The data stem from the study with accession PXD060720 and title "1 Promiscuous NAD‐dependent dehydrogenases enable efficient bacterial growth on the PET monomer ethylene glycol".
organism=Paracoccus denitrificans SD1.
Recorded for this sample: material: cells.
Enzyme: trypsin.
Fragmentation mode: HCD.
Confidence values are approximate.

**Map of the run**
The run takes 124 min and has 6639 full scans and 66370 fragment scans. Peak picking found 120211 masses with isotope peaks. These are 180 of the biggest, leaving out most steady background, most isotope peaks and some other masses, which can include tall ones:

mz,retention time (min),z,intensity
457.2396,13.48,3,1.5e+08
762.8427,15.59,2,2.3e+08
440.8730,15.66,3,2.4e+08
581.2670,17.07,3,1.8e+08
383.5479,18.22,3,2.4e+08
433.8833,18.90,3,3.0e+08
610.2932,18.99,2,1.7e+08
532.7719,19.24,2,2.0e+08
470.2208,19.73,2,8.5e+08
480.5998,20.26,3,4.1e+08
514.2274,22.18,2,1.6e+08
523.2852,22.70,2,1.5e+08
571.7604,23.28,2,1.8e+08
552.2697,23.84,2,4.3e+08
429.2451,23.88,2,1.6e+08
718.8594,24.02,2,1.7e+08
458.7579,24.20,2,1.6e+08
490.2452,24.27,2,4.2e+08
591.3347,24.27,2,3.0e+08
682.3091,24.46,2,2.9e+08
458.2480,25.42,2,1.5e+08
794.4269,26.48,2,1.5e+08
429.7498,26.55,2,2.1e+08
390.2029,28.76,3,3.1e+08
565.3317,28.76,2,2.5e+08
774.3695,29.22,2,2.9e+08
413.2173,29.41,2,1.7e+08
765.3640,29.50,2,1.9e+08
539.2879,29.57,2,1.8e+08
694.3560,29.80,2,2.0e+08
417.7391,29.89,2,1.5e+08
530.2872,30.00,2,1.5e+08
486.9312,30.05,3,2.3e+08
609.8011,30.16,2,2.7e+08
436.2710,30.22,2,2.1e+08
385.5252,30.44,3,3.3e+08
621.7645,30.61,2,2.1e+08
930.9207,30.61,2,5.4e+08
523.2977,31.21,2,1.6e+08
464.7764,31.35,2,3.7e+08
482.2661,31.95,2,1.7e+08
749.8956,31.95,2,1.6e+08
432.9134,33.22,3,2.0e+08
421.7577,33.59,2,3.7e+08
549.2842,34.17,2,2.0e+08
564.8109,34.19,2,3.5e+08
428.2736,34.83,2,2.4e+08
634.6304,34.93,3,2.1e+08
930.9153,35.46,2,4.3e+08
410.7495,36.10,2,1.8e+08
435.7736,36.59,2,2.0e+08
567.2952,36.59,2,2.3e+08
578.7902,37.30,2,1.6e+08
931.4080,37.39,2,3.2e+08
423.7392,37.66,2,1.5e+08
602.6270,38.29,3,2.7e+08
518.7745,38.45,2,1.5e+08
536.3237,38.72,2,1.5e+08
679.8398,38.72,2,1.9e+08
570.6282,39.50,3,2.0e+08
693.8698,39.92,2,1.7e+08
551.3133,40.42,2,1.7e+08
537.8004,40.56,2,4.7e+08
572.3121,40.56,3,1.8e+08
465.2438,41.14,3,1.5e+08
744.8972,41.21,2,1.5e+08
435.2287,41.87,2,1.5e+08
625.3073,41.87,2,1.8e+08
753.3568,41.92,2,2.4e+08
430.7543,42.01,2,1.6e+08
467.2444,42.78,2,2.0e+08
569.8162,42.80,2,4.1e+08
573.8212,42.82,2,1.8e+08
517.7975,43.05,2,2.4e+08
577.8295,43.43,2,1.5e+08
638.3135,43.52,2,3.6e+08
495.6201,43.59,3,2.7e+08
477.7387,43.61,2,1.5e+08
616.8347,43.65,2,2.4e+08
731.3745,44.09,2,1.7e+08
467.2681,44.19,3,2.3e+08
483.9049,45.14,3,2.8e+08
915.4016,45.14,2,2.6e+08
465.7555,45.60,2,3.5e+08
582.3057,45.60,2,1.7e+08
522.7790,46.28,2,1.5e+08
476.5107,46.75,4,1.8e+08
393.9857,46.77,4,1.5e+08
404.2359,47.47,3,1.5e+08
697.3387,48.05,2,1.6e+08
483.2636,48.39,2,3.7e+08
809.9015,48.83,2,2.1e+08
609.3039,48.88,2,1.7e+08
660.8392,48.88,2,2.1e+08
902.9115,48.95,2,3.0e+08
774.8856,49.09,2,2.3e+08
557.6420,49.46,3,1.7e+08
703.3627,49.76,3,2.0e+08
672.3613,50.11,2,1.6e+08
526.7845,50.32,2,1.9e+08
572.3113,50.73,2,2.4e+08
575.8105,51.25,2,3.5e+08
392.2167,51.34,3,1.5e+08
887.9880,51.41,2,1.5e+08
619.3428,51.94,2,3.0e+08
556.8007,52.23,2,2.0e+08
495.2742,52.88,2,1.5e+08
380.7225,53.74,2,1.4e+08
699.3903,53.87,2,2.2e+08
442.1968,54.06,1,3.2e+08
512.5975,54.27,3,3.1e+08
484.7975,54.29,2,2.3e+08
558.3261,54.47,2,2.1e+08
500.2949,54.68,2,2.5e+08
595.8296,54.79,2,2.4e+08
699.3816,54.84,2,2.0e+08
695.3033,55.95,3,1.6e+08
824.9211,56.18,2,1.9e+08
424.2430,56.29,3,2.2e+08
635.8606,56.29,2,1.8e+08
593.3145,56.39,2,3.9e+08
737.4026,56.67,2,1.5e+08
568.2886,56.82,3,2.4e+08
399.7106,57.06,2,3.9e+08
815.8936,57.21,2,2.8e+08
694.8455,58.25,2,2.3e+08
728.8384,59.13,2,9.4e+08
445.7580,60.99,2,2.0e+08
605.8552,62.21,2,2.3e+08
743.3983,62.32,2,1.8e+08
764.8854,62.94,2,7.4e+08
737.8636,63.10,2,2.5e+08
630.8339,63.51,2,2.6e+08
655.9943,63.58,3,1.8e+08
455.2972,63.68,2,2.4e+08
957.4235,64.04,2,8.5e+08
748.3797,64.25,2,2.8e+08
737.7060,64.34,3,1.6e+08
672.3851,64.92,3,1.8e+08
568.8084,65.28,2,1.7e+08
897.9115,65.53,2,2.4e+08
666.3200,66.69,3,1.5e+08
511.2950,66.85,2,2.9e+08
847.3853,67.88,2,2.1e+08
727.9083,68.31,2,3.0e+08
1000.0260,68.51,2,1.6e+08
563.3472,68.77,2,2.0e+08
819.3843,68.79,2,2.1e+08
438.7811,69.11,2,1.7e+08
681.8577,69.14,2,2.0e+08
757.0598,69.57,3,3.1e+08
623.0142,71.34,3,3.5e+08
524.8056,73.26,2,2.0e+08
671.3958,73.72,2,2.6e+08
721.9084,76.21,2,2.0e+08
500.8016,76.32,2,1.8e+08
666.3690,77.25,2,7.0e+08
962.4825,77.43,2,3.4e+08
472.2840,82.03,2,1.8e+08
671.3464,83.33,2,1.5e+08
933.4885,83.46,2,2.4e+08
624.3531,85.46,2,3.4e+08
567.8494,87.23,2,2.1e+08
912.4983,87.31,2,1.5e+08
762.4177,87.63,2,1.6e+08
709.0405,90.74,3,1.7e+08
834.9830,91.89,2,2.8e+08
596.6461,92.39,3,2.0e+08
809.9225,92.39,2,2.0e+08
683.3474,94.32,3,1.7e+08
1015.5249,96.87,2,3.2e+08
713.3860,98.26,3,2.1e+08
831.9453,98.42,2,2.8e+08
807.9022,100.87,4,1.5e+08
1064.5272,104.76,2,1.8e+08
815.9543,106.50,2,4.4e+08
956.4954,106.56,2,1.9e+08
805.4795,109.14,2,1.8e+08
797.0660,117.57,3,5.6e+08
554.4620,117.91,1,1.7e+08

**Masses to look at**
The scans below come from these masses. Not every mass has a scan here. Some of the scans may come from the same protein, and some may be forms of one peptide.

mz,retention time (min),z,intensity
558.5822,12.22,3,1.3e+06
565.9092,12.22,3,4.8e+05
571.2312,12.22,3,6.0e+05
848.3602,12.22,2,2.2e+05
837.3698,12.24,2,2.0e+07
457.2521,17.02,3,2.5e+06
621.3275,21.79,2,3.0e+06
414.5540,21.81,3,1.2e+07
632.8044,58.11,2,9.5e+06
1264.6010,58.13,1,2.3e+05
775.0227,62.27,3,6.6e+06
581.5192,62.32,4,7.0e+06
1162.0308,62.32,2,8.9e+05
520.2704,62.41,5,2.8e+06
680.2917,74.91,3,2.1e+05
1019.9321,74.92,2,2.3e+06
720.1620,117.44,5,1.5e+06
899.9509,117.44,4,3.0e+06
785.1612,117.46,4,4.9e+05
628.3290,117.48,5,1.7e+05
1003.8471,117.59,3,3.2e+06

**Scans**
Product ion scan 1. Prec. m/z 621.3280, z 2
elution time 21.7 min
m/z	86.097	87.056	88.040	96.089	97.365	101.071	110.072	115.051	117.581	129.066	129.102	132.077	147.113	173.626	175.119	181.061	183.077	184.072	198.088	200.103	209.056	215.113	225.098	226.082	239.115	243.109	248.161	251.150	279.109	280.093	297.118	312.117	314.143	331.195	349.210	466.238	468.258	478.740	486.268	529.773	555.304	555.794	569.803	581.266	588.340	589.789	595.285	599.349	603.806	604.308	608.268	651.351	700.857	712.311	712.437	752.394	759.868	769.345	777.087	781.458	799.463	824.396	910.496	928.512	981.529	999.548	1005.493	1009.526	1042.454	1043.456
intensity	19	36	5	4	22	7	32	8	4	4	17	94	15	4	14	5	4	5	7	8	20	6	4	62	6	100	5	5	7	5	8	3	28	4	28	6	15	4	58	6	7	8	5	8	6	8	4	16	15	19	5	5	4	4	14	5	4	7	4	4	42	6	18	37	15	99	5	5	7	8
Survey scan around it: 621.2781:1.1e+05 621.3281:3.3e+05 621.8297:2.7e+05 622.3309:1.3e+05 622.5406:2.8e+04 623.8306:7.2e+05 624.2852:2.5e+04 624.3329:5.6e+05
Ion assignments: y1 +K at 147.113, y2 +T at 248.161, y3 +T at 349.210, y4 +H at 486.268, y5 +I at 599.349, y6 +L at 712.437, y7 +S at 799.463, y8 +E at 928.512, y9 +A at 999.548, b2 +NQ at 243.109, b3 +A at 314.143, y1-H2O at 129.102, y3-H2O at 331.195, y4-H2O at 468.258, y7-H2O at 781.458, y8-H2O at 910.496, y9-H2O at 981.529, y10-H2O^2 at 555.304, y10-NH3^2 at 555.794, b2-H2O at 225.098, b2-NH3 at 226.082, b3-NH3 at 297.118, a1 at 87.056, a2 at 215.113, internal QA at 200.103, internal HT at 239.115, internal IH at 251.150, immonium L/I at 86.097, immonium Q at 101.071, immonium H at 110.072
Peptide candidates: {"NQAESLIHTTK": "99%"}
Protein: Chaperone protein DnaK (dnaK, A1B4E9)

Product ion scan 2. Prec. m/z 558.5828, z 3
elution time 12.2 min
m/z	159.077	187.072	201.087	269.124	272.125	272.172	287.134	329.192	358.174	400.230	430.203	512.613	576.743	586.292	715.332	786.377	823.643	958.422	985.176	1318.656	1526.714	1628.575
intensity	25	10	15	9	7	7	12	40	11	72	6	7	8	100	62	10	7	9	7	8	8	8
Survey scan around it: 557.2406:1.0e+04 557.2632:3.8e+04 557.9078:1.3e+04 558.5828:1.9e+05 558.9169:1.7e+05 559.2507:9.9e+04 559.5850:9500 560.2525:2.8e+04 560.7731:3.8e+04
Ion assignments: y2 +PR at 272.172, y3 +G at 329.192, y4 +A at 400.230, y6 +GE at 586.292, y7 +E at 715.332, y8 +A at 786.377, y10 +GD at 958.422, b2 +AS at 159.077, b3 +Q at 287.134, b4 +A at 358.174, b3-H2O at 269.124, internal DA at 187.072, internal AE at 201.087, internal AEA at 272.125
Peptide candidates: {"ASQAEAGTGDAEGEAGPR": "99%"}
Protein: Chaperone protein DnaK (dnaK, A1B4E9)

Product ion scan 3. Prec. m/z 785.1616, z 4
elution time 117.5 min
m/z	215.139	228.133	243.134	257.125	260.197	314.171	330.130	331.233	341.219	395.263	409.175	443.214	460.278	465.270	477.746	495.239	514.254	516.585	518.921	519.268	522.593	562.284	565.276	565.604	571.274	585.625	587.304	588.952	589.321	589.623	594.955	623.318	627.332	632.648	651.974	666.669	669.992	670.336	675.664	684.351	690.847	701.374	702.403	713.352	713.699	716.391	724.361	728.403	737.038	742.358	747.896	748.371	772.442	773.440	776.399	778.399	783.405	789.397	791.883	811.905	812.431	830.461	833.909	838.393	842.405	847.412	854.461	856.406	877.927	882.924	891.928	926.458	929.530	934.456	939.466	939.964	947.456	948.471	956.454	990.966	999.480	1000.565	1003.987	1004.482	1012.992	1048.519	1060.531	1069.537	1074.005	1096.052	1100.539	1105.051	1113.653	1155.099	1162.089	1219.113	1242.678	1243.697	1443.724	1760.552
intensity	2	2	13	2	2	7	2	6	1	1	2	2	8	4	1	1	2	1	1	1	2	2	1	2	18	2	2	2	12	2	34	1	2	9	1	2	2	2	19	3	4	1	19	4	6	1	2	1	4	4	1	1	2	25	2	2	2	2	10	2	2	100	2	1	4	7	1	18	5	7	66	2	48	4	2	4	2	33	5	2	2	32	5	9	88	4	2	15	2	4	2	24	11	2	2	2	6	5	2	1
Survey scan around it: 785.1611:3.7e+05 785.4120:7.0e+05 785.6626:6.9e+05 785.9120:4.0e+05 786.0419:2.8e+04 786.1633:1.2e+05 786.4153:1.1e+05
Ion assignments: y2 +LK at 260.197, y3 +A at 331.233, y4 +E at 460.278, y5 +E at 589.321, y6 +L at 702.403, y7 +A at 773.440, y8 +G at 830.461, y9 +V at 929.530, y9^2 at 465.270, y10 +A at 1000.565, y11 +L at 1113.653, b5 at 587.304, b6 +H at 724.361, b10^2 at 562.284, b14^2 at 742.358, b14^3 at 495.239, b15^2 +V at 791.883, b16^2 +E at 856.406, b16^3 at 571.274, b17^2 +A at 891.928, b17^3 at 594.955, b18^2 +I at 948.471, b18^3 at 632.648, b19^2 +E at 1012.992, b19^3 at 675.664, b20^2 +L at 1069.537, b20^3 at 713.352, b21^2 +A at 1105.051, b21^3 at 737.038, b16-H2O^2 at 847.412, b17-H2O^2 at 882.924, b18-H2O^2 at 939.466, b18-NH3^2 at 939.964, b19-H2O^2 at 1003.987, b19-NH3^2 at 1004.482, b20-H2O^2 at 1060.531, b21-H2O^2 at 1096.052, internal LE-CO at 215.139, internal AVG at 228.133, internal LE at 243.134, internal EAI at 314.171, internal EEA at 330.130, internal LAVG at 341.219, internal EAIE at 443.214
Peptide candidates: {"KSLEEHGDKVDGSTVEAIELAVGALEEALK": "99%"}
Protein: Chaperone protein DnaK (dnaK, A1B4E9)

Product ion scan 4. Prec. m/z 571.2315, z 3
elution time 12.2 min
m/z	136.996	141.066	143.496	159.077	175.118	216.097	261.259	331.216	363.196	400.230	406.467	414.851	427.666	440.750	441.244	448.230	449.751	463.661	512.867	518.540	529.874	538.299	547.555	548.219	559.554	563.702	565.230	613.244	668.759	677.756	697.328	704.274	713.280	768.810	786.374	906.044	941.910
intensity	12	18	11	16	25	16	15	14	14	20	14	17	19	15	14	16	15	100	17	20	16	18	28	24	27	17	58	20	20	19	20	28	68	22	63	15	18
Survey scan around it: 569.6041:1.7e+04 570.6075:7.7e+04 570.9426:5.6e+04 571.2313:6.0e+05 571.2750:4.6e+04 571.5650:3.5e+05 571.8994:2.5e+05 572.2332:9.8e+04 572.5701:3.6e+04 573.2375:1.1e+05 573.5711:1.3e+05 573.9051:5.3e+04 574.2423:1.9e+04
Ion assignments: y1 +R at 175.118, y4 +AGP at 400.230, y8 at 786.374, y13^2 at 613.244, y14^2 +E at 677.756, y15^2 +A at 713.280, y16^3 +Q at 518.540, y17^3 +S at 547.555, b2 +AS at 159.077, y7-H2O at 697.328, y14-H2O^2 at 668.759, y15-H2O^2 at 704.274, b2-H2O at 141.066, prec-H2O^3 at 565.230, internal SQ at 216.097
Peptide candidates: {"ASQAEAGTGDAEGEAGPR with a calcium ion in place of two protons (+37.947 Da); the site is not settled": "40%", "something else": "60%"}
Protein: Chaperone protein DnaK (dnaK, A1B4E9), if the peptide is right

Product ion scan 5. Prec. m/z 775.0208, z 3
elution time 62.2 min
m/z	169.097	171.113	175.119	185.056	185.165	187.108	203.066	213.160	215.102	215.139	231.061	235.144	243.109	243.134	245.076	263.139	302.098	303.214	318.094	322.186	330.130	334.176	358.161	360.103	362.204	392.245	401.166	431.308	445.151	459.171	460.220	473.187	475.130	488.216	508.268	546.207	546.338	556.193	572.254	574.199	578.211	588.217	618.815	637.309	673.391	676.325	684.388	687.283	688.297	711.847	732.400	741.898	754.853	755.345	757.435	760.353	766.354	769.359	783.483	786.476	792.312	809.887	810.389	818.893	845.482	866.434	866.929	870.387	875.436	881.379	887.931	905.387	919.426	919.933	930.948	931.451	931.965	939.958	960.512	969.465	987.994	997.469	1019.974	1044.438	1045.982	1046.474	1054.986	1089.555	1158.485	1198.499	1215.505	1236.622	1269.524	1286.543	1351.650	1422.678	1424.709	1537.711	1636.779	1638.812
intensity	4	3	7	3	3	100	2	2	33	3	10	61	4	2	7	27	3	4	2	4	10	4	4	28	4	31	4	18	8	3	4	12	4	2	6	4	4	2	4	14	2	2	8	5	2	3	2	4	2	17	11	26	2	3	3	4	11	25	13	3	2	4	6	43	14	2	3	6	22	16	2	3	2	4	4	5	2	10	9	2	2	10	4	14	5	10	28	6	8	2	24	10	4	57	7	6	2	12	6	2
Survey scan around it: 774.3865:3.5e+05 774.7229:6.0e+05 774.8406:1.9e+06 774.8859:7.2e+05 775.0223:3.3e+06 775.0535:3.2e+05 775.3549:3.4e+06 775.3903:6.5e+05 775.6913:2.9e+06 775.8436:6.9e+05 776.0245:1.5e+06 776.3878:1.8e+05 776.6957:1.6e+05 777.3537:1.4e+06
Ion assignments: y2 +RK at 303.214, y3 +K at 431.308, y4 +D at 546.338, y6 +GE at 732.400, y7 +L at 845.482, y8 +D at 960.512, y9 +E at 1089.555, y10 +F at 1236.622, y10^2 at 618.815, y11 +D at 1351.650, y11^2 at 676.325, y12 +A at 1422.678, y12^2 at 711.847, y13 +D at 1537.711, y13^2 at 769.359, y14 +V at 1636.779, y14^2 at 818.893, y15^2 +I at 875.436, y16^2 +E at 939.958, y17^2 +D at 997.469, y18^2 +D at 1054.986, b2 +DV at 215.102, b3 +D at 330.130, b4 +D at 445.151, b5 +E at 574.199, b6 +I at 687.283, y13-H2O^2 at 760.353, y14-H2O^2 at 809.887, y15-H2O^2 at 866.434, y15-NH3^2 at 866.929, y16-H2O^2 at 930.948, y16-NH3^2 at 931.451, y18-H2O^2 at 1045.982, y18-NH3^2 at 1046.474, b5-H2O at 556.193, a2 at 187.108, a5 at 546.207, internal LG at 171.113, internal IV-CO at 185.165, internal DD-CO at 203.066, internal IV at 213.160, internal EI-CO at 215.139, internal DD at 231.061, internal EI at 243.134, internal DE at 245.076, internal DAD at 302.098, internal DEI at 358.161, internal DDE at 360.103, internal VDAD at 401.166, internal VDDE at 459.171, internal DDEI at 473.187, y14-H2O^2 isotope at 810.389
Peptide candidates: {"DVDDEIVDADFEDLGEDKRK": "99%"}
Protein: Chaperone protein DnaK (dnaK, A1B4E9)
Likely co-fragmented peptide: YVAGNYDEEWFR [z=2] - y1 at 175.119, b2 at 263.139, y2 at 322.186, b3 at 334.176, y3 at 508.268, y4 at 637.309, y5 at 766.354, y6 at 881.379, y7 at 1044.438, y8 at 1158.485, y9 at 1215.505, y10 at 1286.543

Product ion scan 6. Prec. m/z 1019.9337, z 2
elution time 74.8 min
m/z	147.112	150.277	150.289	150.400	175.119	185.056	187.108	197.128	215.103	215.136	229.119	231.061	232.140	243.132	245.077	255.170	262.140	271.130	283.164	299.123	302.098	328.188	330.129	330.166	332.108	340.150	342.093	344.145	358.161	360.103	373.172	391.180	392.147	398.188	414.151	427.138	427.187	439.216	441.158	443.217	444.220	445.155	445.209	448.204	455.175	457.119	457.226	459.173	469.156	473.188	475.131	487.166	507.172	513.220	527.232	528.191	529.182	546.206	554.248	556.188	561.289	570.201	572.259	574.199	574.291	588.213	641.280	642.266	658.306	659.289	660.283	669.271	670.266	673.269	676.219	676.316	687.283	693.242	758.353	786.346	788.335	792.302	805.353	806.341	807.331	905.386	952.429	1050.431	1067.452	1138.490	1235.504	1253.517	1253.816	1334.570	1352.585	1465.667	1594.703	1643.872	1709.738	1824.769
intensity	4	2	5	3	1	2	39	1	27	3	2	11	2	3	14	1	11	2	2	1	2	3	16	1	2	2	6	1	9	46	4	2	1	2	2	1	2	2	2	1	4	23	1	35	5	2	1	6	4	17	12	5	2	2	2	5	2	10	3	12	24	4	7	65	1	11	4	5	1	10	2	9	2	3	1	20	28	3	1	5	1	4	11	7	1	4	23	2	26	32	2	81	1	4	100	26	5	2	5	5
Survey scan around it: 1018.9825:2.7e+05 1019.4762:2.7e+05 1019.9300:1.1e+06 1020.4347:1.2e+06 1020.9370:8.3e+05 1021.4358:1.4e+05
Compared with scan 5, the neutral mass is about 284.19 Da lighter. The peaks in common include scan 5's b2, b3, b4, b5 and b6. Moved by the same mass: that scan's y6 to 448.204 (y4 here), y7 to 561.289 (y5 here), y8 to 676.316 (y6 here), y9 to 805.353 (y7 here), y10 to 952.429 (y8 here).
Ion assignments: y1 +K at 147.112, y2 +D at 262.140, y3 +E at 391.180, y4 +G at 448.204, y5 +L at 561.289, y6 +D at 676.316, y7 +E at 805.353, y8 +F at 952.429, y9 +D at 1067.452, y10 +A at 1138.490, y11 +D at 1253.517, y12 +V at 1352.585, y13 +I at 1465.667, y14 +E at 1594.703, y15 +D at 1709.738, y16 +D at 1824.769, b2 +DV at 215.103, b3 +D at 330.129, b4 +D at 445.155, b5 +E at 574.199, b6 +I at 687.283, b7 +V at 786.346, y3-H2O at 373.172, y6-H2O at 658.306, y6-NH3 at 659.289, y7-NH3 at 788.335, y9-NH3 at 1050.431, y11-H2O at 1235.504, y12-H2O at 1334.570, b5-H2O at 556.188, b6-H2O at 669.271, a2 at 187.108, a5 at 546.206, a7 at 758.353, internal DL at 229.119, internal DD at 231.061, internal EI at 243.132, internal DE at 245.077, internal DAD at 302.098, internal IVD at 328.188, internal DEI-H2O at 340.150, internal DDE-H2O at 342.093, internal DEI at 358.161, internal DDE at 360.103, internal DFE at 392.147, internal DEIV at 457.226, internal VDDE at 459.173, internal DDEI at 473.188, internal DFED at 507.172
Peptide candidates: {"DVDDEIVDADFEDLGEDK": "99%"}
Protein: Chaperone protein DnaK (dnaK, A1B4E9)

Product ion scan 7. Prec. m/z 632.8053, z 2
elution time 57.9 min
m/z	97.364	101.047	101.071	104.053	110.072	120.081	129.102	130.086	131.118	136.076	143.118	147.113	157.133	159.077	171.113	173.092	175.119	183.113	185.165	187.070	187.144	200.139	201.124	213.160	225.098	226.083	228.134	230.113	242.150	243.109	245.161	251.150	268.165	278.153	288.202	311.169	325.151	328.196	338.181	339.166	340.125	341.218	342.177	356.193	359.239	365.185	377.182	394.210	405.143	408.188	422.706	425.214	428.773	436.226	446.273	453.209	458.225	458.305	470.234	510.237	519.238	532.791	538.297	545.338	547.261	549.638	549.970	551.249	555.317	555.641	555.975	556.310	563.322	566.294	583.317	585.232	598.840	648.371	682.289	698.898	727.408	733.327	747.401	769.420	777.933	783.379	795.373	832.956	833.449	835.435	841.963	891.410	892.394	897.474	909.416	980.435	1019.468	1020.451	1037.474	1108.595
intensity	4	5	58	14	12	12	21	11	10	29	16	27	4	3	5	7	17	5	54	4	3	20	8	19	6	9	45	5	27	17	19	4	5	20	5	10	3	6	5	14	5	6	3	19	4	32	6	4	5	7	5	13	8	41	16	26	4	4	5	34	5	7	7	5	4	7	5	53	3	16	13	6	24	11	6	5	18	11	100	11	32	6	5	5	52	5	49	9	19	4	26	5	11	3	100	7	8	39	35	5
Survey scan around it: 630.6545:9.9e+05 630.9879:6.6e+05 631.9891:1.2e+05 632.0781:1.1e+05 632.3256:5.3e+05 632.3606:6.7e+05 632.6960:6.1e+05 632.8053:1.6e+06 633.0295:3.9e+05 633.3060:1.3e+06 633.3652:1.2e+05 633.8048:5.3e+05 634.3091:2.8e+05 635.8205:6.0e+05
Ion assignments: y1 +K at 147.113, y2 +M at 278.153, y3 +S at 365.185, y4 +A at 436.226, y5 +D at 551.249, y6 +M at 682.289, y7 +L at 795.373, y8 +N at 909.416, y9 +Q at 1037.474, y9^2 at 519.238, b3 +GGI at 228.134, b4 +Q at 356.193, b5 +N at 470.234, b6 +L at 583.317, y1-H2O at 129.102, y1-NH3 at 130.086, y8-H2O at 891.410, y8-NH3 at 892.394, y9-H2O at 1019.468, y9-NH3 at 1020.451, y9-H2O^2 at 510.237, b4-H2O at 338.181, b4-NH3 at 339.166, b5-NH3 at 453.209, b6-NH3 at 566.294, a3 at 200.139, a4 at 328.196, internal GI-CO at 143.118, internal AS at 159.077, internal GI at 171.113, internal DA at 187.070, internal IQ at 242.150, internal QN at 243.109, internal MDAS at 405.143, immonium Q at 101.071, immonium M at 104.053
Peptide candidates: {"GGIQNLMDASMK": "99%"}
Protein: Chaperone protein DnaK (dnaK, A1B4E9)

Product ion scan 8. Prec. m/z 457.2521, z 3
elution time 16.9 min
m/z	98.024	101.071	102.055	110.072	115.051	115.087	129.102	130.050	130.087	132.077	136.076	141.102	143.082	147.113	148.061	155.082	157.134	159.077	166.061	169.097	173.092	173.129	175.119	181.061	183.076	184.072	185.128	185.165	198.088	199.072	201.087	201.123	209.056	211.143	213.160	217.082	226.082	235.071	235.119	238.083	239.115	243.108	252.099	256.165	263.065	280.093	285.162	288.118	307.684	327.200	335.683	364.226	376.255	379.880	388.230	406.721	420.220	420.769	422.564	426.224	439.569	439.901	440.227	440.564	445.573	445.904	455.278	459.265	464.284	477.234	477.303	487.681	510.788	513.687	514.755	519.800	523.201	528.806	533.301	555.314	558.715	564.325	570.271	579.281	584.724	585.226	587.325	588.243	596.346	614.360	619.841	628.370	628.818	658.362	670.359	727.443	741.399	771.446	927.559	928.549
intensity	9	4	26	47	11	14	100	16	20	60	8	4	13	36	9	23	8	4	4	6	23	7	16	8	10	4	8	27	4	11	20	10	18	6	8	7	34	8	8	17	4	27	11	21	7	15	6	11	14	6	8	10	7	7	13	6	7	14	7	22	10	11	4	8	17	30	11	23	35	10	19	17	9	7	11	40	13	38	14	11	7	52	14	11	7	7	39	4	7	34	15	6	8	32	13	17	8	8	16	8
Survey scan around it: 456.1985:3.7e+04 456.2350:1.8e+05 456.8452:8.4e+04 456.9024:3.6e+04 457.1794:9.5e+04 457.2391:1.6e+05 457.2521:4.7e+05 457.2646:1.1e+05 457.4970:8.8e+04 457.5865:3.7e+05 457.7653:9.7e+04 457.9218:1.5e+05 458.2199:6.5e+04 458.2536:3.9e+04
Compared with scan 1, the neutral mass is about 128.09 Da heavier. Recurring here: scan 1's b2 and y1. Moved by the same mass: scan 1's y2 to 376.255 (y3 here), y3 to 477.303 (y4 here), y4 to 614.360 (y5 here), y5 to 727.443 (y6 here), y7 to 927.559 (y8 here).
Ion assignments: y1 +K at 147.113, y3 +TK at 376.255, y4 +T at 477.303, y5 +H at 614.360, y5^2 at 307.684, y6 +I at 727.443, y6^2 at 364.226, y7^2 +L at 420.769, y8 +S at 927.559, y8^2 at 464.284, y9^2 +E at 528.806, y10^2 +A at 564.325, b2 +NQ at 243.108, y1-H2O at 129.102, y1-NH3 at 130.087, y5-H2O at 596.346, y8-H2O^2 at 455.278, y9-H2O^2 at 519.800, y10-H2O^2 at 555.314, y11-NH3^2 at 619.841, b2-NH3 at 226.082, internal AES at 288.118, immonium Q at 101.071, immonium E at 102.055, immonium H at 110.072
Peptide candidates: {"NQAESLIHTTKK": "99%"}
Protein: Chaperone protein DnaK (dnaK, A1B4E9)

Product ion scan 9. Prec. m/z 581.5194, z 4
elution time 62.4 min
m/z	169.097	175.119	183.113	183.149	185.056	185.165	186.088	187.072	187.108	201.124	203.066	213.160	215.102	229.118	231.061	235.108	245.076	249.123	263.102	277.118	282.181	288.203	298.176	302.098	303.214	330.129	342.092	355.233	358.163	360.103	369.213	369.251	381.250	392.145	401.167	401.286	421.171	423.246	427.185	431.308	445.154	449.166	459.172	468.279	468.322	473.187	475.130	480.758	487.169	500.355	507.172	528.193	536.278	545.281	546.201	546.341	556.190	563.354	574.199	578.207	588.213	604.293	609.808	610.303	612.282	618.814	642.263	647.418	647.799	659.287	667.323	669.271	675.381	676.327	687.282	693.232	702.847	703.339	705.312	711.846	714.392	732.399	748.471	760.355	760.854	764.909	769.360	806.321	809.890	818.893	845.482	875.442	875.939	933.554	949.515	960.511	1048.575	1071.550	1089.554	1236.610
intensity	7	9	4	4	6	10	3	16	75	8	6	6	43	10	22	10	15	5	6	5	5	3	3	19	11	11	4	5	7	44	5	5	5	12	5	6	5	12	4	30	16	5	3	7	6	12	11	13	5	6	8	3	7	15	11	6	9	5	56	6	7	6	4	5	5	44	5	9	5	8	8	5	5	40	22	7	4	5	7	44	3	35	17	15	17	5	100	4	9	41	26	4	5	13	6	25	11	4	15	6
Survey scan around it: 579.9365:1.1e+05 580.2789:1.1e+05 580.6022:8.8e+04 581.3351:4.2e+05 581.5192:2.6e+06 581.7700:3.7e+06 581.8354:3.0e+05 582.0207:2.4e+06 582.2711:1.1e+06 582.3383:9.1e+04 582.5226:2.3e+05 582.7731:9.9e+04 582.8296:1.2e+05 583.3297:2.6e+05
The same neutral mass as scan 5, in a different charge state and at about the same time. The peaks in common include scan 5's y9, y10, y10^2, y11^2, y12^2, y13^2, y14^2 and y15^2.
Ion assignments: y2 +RK at 303.214, y3 +K at 431.308, y4 +D at 546.341, y5 +E at 675.381, y6 +G at 732.399, y7 +L at 845.482, y7^2 at 423.246, y8 +D at 960.511, y8^2 at 480.758, y9 +E at 1089.554, y9^2 at 545.281, y10 +F at 1236.610, y10^2 at 618.814, y11^2 +D at 676.327, y12^2 +A at 711.846, y13^2 +D at 769.360, y14^2 +V at 818.893, y15^2 +I at 875.442, b2 +DV at 215.102, b3 +D at 330.129, b4 +D at 445.154, b5 +E at 574.199, b6 +I at 687.282, y6-H2O at 714.392, y9-H2O at 1071.550, y9-H2O^2 at 536.278, y10-H2O^2 at 609.808, y10-NH3^2 at 610.303, y11-H2O^2 at 667.323, y12-H2O^2 at 702.847, y12-NH3^2 at 703.339, y13-H2O^2 at 760.355, y14-H2O^2 at 809.890, b5-H2O at 556.190, b6-H2O at 669.271, a2 at 187.108, a5 at 546.201, a6 at 659.287, internal IV-CO at 185.165, internal DA at 187.072, internal DL-CO at 201.124, internal DD-CO at 203.066, internal IV at 213.160, internal DL at 229.118, internal DD at 231.061, internal DF-CO at 235.108, internal DE at 245.076, internal FE-CO at 249.123, internal DF at 263.102, internal FE at 277.118, internal DAD at 302.098, internal DDE-H2O at 342.092, internal DEI at 358.163, internal DDE at 360.103, internal DFE at 392.145, internal VDAD at 401.167, internal DADF at 449.166, internal VDDE at 459.172, internal DDEI at 473.187, internal DFED at 507.172, y13-H2O^2 isotope at 760.854, y15^2 isotope at 875.939
Peptide candidates: {"DVDDEIVDADFEDLGEDKRK": "99%"}
Protein: Chaperone protein DnaK (dnaK, A1B4E9)

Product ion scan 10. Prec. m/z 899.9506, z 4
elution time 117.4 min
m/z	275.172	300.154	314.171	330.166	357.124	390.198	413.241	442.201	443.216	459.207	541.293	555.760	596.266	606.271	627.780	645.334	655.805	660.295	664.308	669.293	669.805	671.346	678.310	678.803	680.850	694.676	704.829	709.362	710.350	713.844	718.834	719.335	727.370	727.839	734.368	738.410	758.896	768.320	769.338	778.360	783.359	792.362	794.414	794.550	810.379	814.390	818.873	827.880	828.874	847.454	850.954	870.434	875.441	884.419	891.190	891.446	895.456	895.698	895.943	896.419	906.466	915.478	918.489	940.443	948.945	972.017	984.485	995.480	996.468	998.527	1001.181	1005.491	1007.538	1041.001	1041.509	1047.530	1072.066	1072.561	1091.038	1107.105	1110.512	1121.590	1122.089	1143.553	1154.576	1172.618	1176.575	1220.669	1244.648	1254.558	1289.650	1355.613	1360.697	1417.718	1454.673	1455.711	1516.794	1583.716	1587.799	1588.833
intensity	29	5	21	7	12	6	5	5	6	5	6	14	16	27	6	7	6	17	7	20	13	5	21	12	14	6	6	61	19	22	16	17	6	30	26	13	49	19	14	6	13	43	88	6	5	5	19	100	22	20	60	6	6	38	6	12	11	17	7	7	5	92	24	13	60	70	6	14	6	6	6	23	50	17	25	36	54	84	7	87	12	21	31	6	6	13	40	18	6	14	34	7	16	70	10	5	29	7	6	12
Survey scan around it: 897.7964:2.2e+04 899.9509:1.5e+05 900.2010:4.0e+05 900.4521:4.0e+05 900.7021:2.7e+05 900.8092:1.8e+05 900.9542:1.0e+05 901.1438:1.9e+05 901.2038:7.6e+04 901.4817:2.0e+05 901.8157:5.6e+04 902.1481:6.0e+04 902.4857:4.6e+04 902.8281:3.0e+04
Ion assignments: y3 +AGK at 275.172, y4 +D at 390.198, y6 +SE at 606.271, y7 +K at 734.368, y8 +L at 847.454, y9 +A at 918.489, y10 +E at 1047.530, y11 +E at 1176.575, y12 +L at 1289.650, y12^2 at 645.334, y13 +A at 1360.697, y13^2 at 680.850, y14 +G at 1417.718, y14^2 at 709.362, y15 +V at 1516.794, y15^2 at 758.896, y16^2 +A at 794.414, y17^2 +L at 850.954, y18^2 +E at 915.478, y19^2 +I at 972.017, y20^2 +A at 1007.538, y21^2 +E at 1072.066, y22^2 +V at 1121.590, y30^3 at 1001.181, b3 +SLE at 330.166, b4 +E at 459.207, b5 +H at 596.266, b7 +GD at 768.320, b8 +K at 896.419, b9 +V at 995.480, b10 +D at 1110.512, b10^2 at 555.760, b12 +GS at 1254.558, b12^2 at 627.780, b13 +T at 1355.613, b13^2 at 678.310, b14 +V at 1454.673, b14^2 at 727.839, b15 +E at 1583.716, b15^2 at 792.362, b16^2 +A at 827.880, b17^2 +I at 884.419, b18^2 +E at 948.945, b19^2 +L at 1005.491, b20^2 +A at 1041.001, b21^3 +V at 727.370, b23^2 +GA at 1154.576, y18-H2O^2 at 906.466, y20-H2O^2 at 998.527, b13-H2O^2 at 669.293, b14-H2O^2 at 718.834, b14-NH3^2 at 719.335, b15-H2O^2 at 783.359, b16-H2O^2 at 818.873, b18-NH3^2 at 940.443, b19-H2O^2 at 996.468, prec-H2O^4 at 895.456, prec-NH3^4 at 895.698, internal VEA at 300.154, internal EAI at 314.171, internal VEAI at 413.241, internal EAIE at 443.216, prec-NH3^4 isotope at 895.943, b20^2 isotope at 1041.509, y21^2 isotope at 1072.561, y22^2 isotope at 1122.089
Peptide candidates: {"SLEEHGDKVDGSTVEAIELAVGALEEALKSEDAGK": "99%"}
Protein: Chaperone protein DnaK (dnaK, A1B4E9)

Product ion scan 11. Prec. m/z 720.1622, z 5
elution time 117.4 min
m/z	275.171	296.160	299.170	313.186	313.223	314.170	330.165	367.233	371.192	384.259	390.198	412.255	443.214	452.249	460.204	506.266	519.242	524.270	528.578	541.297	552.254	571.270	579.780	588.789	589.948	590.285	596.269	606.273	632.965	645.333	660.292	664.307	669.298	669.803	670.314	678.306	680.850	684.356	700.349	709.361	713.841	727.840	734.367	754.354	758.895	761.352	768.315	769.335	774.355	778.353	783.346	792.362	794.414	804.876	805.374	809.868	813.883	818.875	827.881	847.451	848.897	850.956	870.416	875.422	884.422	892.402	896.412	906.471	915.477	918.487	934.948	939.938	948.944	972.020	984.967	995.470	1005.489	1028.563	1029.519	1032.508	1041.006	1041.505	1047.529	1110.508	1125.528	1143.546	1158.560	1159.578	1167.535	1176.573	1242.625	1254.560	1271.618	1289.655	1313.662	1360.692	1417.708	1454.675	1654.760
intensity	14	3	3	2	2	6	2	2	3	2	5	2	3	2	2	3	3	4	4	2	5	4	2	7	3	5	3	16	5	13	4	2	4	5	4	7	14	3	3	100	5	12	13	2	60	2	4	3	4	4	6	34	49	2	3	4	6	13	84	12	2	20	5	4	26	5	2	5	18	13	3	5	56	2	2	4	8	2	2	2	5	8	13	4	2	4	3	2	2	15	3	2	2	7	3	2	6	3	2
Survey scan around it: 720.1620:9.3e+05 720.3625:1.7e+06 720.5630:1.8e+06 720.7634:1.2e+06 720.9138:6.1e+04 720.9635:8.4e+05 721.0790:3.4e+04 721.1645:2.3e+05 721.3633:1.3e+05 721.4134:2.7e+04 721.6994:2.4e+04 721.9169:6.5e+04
The same neutral mass as scan 10, in a different charge state and at about the same time. Recurring here: scan 10's y13^2, y14, y14^2, y15^2, y16^2, y17^2, y18^2 and y19^2.
Ion assignments: y3 +AGK at 275.171, y4 +D at 390.198, y5 +E at 519.242, y6 +S at 606.273, y7 +K at 734.367, y8 +L at 847.451, y9 +A at 918.487, y10 +E at 1047.529, y10^2 at 524.270, y11 +E at 1176.573, y11^2 at 588.789, y12 +L at 1289.655, y12^2 at 645.333, y13 +A at 1360.692, y13^2 at 680.850, y14 +G at 1417.708, y14^2 at 709.361, y15^2 +V at 758.895, y15^3 at 506.266, y16^2 +A at 794.414, y17^2 +L at 850.956, y18^2 +E at 915.477, y19^2 +I at 972.020, b3 +SLE at 330.165, b5 +EH at 596.269, b7 +GD at 768.315, b8 +K at 896.412, b9 +V at 995.470, b10 +D at 1110.508, b11 +G at 1167.535, b12 +S at 1254.560, b13^2 +T at 678.306, b14 +V at 1454.675, b14^2 at 727.840, b15^2 +E at 792.362, b15^3 at 528.578, b16 +A at 1654.760, b16^2 at 827.881, b16^3 at 552.254, b17^2 +I at 884.422, b17^3 at 589.948, b18^2 +E at 948.944, b18^3 at 632.965, b19^2 +L at 1005.489, b20^2 +A at 1041.006, y10-H2O at 1029.519, y11-H2O at 1158.560, y11-H2O^2 at 579.780, y18-H2O^2 at 906.471, b13-H2O^2 at 669.298, b16-H2O^2 at 818.875, b17-H2O^2 at 875.422, b18-H2O^2 at 939.938, internal EAI-H2O at 296.160, internal AVGA at 299.170, internal ALK at 313.223, internal EAI at 314.170, internal GALE at 371.192, internal EAIE at 443.214, internal KSED at 460.204, b17^3 isotope at 590.285, b13-H2O^2 isotope at 669.803, b20^2 isotope at 1041.505
Peptide candidates: {"SLEEHGDKVDGSTVEAIELAVGALEEALKSEDAGK": "99%"}
Protein: Chaperone protein DnaK (dnaK, A1B4E9)

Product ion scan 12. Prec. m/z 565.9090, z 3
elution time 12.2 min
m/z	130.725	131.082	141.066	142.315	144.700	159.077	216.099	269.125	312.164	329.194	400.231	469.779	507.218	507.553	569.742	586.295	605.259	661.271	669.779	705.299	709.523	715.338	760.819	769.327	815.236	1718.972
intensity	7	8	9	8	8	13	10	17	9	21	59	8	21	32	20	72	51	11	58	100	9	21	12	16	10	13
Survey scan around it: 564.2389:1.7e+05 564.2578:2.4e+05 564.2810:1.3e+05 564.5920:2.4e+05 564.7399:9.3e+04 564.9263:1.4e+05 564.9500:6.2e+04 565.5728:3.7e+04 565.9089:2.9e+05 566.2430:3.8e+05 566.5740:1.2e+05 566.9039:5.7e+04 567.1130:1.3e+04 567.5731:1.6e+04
Against scan 2, this peptide measures about 21.98 Da heavier. Shared peaks include scan 2's b2, y3, y4, y6 and y7.
Ion assignments: y3 +GPR at 329.194, y4 +A at 400.231, y6 +GE at 586.295, y7 +E at 715.338, y12^2 at 569.742, y13^2 +A at 605.259, y14^2 +E at 669.779, y15^2 +A at 705.299, y16^2 +Q at 769.327, b2 +AS at 159.077, y3-NH3 at 312.164, y14-NH3^2 at 661.271, y16-NH3^2 at 760.819, b2-H2O at 141.066, b3-H2O at 269.125, a2 at 131.082, internal SQ at 216.099
Peptide candidates: {"ASQAEAGTGDAEGEAGPR plus a sodium ion in place of a proton (+21.982 Da), site not determined": "90%"}
Protein: Chaperone protein DnaK (dnaK, A1B4E9)

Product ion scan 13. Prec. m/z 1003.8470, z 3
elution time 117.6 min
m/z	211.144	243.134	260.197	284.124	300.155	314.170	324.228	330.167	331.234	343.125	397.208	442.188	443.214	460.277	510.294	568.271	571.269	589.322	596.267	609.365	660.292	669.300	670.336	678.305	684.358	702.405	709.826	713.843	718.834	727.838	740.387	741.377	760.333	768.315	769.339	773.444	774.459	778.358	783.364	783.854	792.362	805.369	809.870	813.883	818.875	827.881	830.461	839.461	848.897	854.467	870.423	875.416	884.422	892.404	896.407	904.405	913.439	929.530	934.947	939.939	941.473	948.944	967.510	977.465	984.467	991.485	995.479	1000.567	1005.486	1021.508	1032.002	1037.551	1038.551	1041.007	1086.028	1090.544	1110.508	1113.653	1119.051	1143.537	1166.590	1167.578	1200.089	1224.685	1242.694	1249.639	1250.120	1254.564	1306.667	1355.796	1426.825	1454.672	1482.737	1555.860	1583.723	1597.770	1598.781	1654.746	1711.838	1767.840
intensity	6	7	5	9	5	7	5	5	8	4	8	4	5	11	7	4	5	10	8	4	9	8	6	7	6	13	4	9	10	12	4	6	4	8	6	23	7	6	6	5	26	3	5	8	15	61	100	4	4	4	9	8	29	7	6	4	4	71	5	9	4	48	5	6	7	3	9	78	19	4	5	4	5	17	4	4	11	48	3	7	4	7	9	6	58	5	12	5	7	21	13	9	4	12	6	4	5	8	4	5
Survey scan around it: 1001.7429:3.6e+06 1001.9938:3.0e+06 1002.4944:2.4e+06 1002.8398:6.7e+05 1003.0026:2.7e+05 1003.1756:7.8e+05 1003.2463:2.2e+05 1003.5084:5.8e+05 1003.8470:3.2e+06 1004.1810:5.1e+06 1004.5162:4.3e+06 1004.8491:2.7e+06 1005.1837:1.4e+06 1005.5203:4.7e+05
Compared with scan 3, the neutral mass is about 128.10 Da lighter. The peaks in common include scan 3's y4, y5, y6, y7, y8, y9, y10 and y11. Moved by the same mass, divided by the ion's charge: that scan's b6 to 596.267 (b5 here), b14^2 to 678.305 (b13^2 here), b15^2 to 727.838 (b14^2 here), b16^2 to 792.362 (b15^2 here), b17^2 to 827.881 (b16^2 here).
Ion assignments: y2 +LK at 260.197, y3 +A at 331.234, y4 +E at 460.277, y5 +E at 589.322, y6 +L at 702.405, y7 +A at 773.444, y8 +G at 830.461, y9 +V at 929.530, y10 +A at 1000.567, y11 +L at 1113.653, y12 +E at 1242.694, y14 +AI at 1426.825, y15 +E at 1555.860, b3 +SLE at 330.167, b5 +EH at 596.267, b7 +GD at 768.315, b8 +K at 896.407, b9 +V at 995.479, b10 +D at 1110.508, b12 +GS at 1254.564, b13^2 +T at 678.305, b14 +V at 1454.672, b14^2 at 727.838, b15 +E at 1583.723, b15^2 at 792.362, b16 +A at 1654.746, b16^2 at 827.881, b17 +I at 1767.840, b17^2 at 884.422, b18^2 +E at 948.944, b19^2 +L at 1005.486, b20^2 +A at 1041.007, b21^2 +V at 1090.544, b22^2 +G at 1119.051, y12-H2O at 1224.685, b9-H2O at 977.465, b13-H2O^2 at 669.300, b14-H2O^2 at 718.834, b15-H2O^2 at 783.364, b15-NH3^2 at 783.854, b16-H2O^2 at 818.875, b17-H2O^2 at 875.416, b18-H2O^2 at 939.939, b20-H2O^2 at 1032.002, a5 at 568.271, internal LE at 243.134, internal VEA at 300.155, internal EAI at 314.170, internal EAIE at 443.214
Peptide candidates: {"SLEEHGDKVDGSTVEAIELAVGALEEALK": "99%"}
Protein: Chaperone protein DnaK (dnaK, A1B4E9)

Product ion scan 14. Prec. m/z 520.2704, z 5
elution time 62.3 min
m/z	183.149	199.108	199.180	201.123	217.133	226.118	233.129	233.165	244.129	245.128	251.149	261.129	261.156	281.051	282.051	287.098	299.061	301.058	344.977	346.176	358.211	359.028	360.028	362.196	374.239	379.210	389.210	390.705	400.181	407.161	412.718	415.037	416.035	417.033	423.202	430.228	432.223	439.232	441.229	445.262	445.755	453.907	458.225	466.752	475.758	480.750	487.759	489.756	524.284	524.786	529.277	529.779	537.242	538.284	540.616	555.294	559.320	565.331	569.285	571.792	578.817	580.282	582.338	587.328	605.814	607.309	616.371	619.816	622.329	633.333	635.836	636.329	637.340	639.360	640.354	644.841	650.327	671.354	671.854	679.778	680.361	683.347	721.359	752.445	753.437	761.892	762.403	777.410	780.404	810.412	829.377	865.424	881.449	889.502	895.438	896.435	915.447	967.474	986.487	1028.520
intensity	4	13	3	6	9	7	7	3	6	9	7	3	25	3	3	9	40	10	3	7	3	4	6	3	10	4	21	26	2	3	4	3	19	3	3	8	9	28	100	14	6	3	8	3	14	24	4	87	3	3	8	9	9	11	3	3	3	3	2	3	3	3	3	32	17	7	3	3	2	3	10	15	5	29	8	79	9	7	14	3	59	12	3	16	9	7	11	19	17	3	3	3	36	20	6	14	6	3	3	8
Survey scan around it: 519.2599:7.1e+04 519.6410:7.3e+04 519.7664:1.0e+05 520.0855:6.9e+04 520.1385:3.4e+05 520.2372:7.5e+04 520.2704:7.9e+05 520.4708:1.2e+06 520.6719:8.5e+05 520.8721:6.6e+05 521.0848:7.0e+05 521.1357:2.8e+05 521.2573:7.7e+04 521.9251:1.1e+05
Ion assignments: nothing assigned
Peptide candidates: none found

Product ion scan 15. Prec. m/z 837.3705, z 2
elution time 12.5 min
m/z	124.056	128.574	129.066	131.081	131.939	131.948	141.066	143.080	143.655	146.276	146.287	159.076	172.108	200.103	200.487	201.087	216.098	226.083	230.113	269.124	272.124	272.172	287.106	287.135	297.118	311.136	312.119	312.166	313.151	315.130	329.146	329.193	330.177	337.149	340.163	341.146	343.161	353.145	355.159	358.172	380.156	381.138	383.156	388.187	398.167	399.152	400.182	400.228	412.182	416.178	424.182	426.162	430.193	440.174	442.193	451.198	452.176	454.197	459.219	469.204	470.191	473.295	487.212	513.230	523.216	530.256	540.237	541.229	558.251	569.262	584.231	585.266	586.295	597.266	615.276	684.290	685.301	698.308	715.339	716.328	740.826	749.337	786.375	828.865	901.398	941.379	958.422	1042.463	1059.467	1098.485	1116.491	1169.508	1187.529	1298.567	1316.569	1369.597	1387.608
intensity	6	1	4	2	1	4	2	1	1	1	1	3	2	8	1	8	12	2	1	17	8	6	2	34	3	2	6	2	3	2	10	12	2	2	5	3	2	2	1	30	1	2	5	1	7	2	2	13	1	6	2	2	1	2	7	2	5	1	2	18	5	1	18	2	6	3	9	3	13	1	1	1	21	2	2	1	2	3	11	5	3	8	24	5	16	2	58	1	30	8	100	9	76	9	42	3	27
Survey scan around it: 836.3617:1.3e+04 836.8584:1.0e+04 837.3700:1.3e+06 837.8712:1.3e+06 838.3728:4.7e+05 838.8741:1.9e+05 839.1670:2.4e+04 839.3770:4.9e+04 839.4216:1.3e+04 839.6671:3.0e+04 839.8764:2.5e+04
Same neutral mass as scan 2, at another charge and at about the same time. Recurring here: that scan's b4, y2, y3, y4, y6, y7, y8 and y10.
Ion assignments: y2 +PR at 272.172, y3 +G at 329.193, y4 +A at 400.228, y6 +GE at 586.295, y7 +E at 715.339, y8 +A at 786.375, y9 +D at 901.398, y10 +G at 958.422, y11 +T at 1059.467, y12 +G at 1116.491, y13 +A at 1187.529, y14 +E at 1316.569, y15 +A at 1387.608, b2 +AS at 159.076, b3 +Q at 287.135, b4 +A at 358.172, b5 +E at 487.212, b6 +A at 558.251, b7 +G at 615.276, y3-NH3 at 312.166, y6-NH3 at 569.262, y12-H2O at 1098.485, y13-H2O at 1169.508, y13-H2O^2 at 585.266, y14-H2O at 1298.567, y15-H2O at 1369.597, y15-H2O^2 at 685.301, y16-H2O^2 at 749.337, b2-H2O at 141.066, b3-H2O at 269.124, b4-H2O at 340.163, b4-NH3 at 341.146, b5-H2O at 469.204, b5-NH3 at 470.191, b6-H2O at 540.237, b6-NH3 at 541.229, b7-H2O at 597.266, b8-H2O at 698.308, a2 at 131.081, a4 at 330.177, a5 at 459.219, a6 at 530.256, prec-NH3^2 at 828.865, internal AG at 129.066, internal QA-CO at 172.108, internal QA at 200.103, internal AE at 201.087, internal SQ at 216.098, internal AGT at 230.113, internal AEA at 272.124, internal QAE-H2O at 311.136, internal GEAG at 315.130, internal QAE at 329.146, internal EAGP at 355.159, internal QAEA at 400.182, internal SQAE at 416.178
Peptide candidates: {"ASQAEAGTGDAEGEAGPR": "99%"}
Protein: Chaperone protein DnaK (dnaK, A1B4E9)

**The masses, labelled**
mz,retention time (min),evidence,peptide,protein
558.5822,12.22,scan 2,ASQAEAGTGDAEGEAGPR,dnaK
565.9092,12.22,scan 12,"ASQAEAGTGDAEGEAGPR and a sodium ion in place of a proton (+21.982 Da), position not fixed by the fragments",dnaK
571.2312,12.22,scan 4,ASQAEAGTGDAEGEAGPR with a calcium ion in place of two protons (+37.947 Da); the site is not settled (only a guess),"dnaK, if the peptide is right"
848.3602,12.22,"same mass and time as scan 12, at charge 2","ASQAEAGTGDAEGEAGPR plus a sodium ion in place of a proton (+21.982 Da), site not determined",dnaK
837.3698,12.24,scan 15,ASQAEAGTGDAEGEAGPR,dnaK
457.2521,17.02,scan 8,NQAESLIHTTKK,dnaK
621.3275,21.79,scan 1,NQAESLIHTTK,dnaK
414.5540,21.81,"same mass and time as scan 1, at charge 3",NQAESLIHTTK,dnaK
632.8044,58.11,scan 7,GGIQNLMDASMK,dnaK
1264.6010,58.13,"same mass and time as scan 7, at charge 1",GGIQNLMDASMK,dnaK
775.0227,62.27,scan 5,DVDDEIVDADFEDLGEDKRK,dnaK
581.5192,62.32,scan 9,DVDDEIVDADFEDLGEDKRK,dnaK
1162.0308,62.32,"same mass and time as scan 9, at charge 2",DVDDEIVDADFEDLGEDKRK,dnaK
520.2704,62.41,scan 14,unknown,-
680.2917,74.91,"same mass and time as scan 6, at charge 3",DVDDEIVDADFEDLGEDK,dnaK
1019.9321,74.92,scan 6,DVDDEIVDADFEDLGEDK,dnaK
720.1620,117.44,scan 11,SLEEHGDKVDGSTVEAIELAVGALEEALKSEDAGK,dnaK
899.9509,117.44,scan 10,SLEEHGDKVDGSTVEAIELAVGALEEALKSEDAGK,dnaK
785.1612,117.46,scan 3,KSLEEHGDKVDGSTVEAIELAVGALEEALK,dnaK
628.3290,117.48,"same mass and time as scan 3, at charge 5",KSLEEHGDKVDGSTVEAIELAVGALEEALK,dnaK
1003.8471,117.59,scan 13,SLEEHGDKVDGSTVEAIELAVGALEEALK,dnaK

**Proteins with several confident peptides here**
- Scans 1, 2, 3, 5, 6, 7, 8, 9, 10, 11, 12, 13 and 15: 9 peptides of Chaperone protein DnaK (dnaK, A1B4E9). These scans cover residues 533-579, 582-593 and 601-638 of its 638 residues. Scan 4 may belong here too.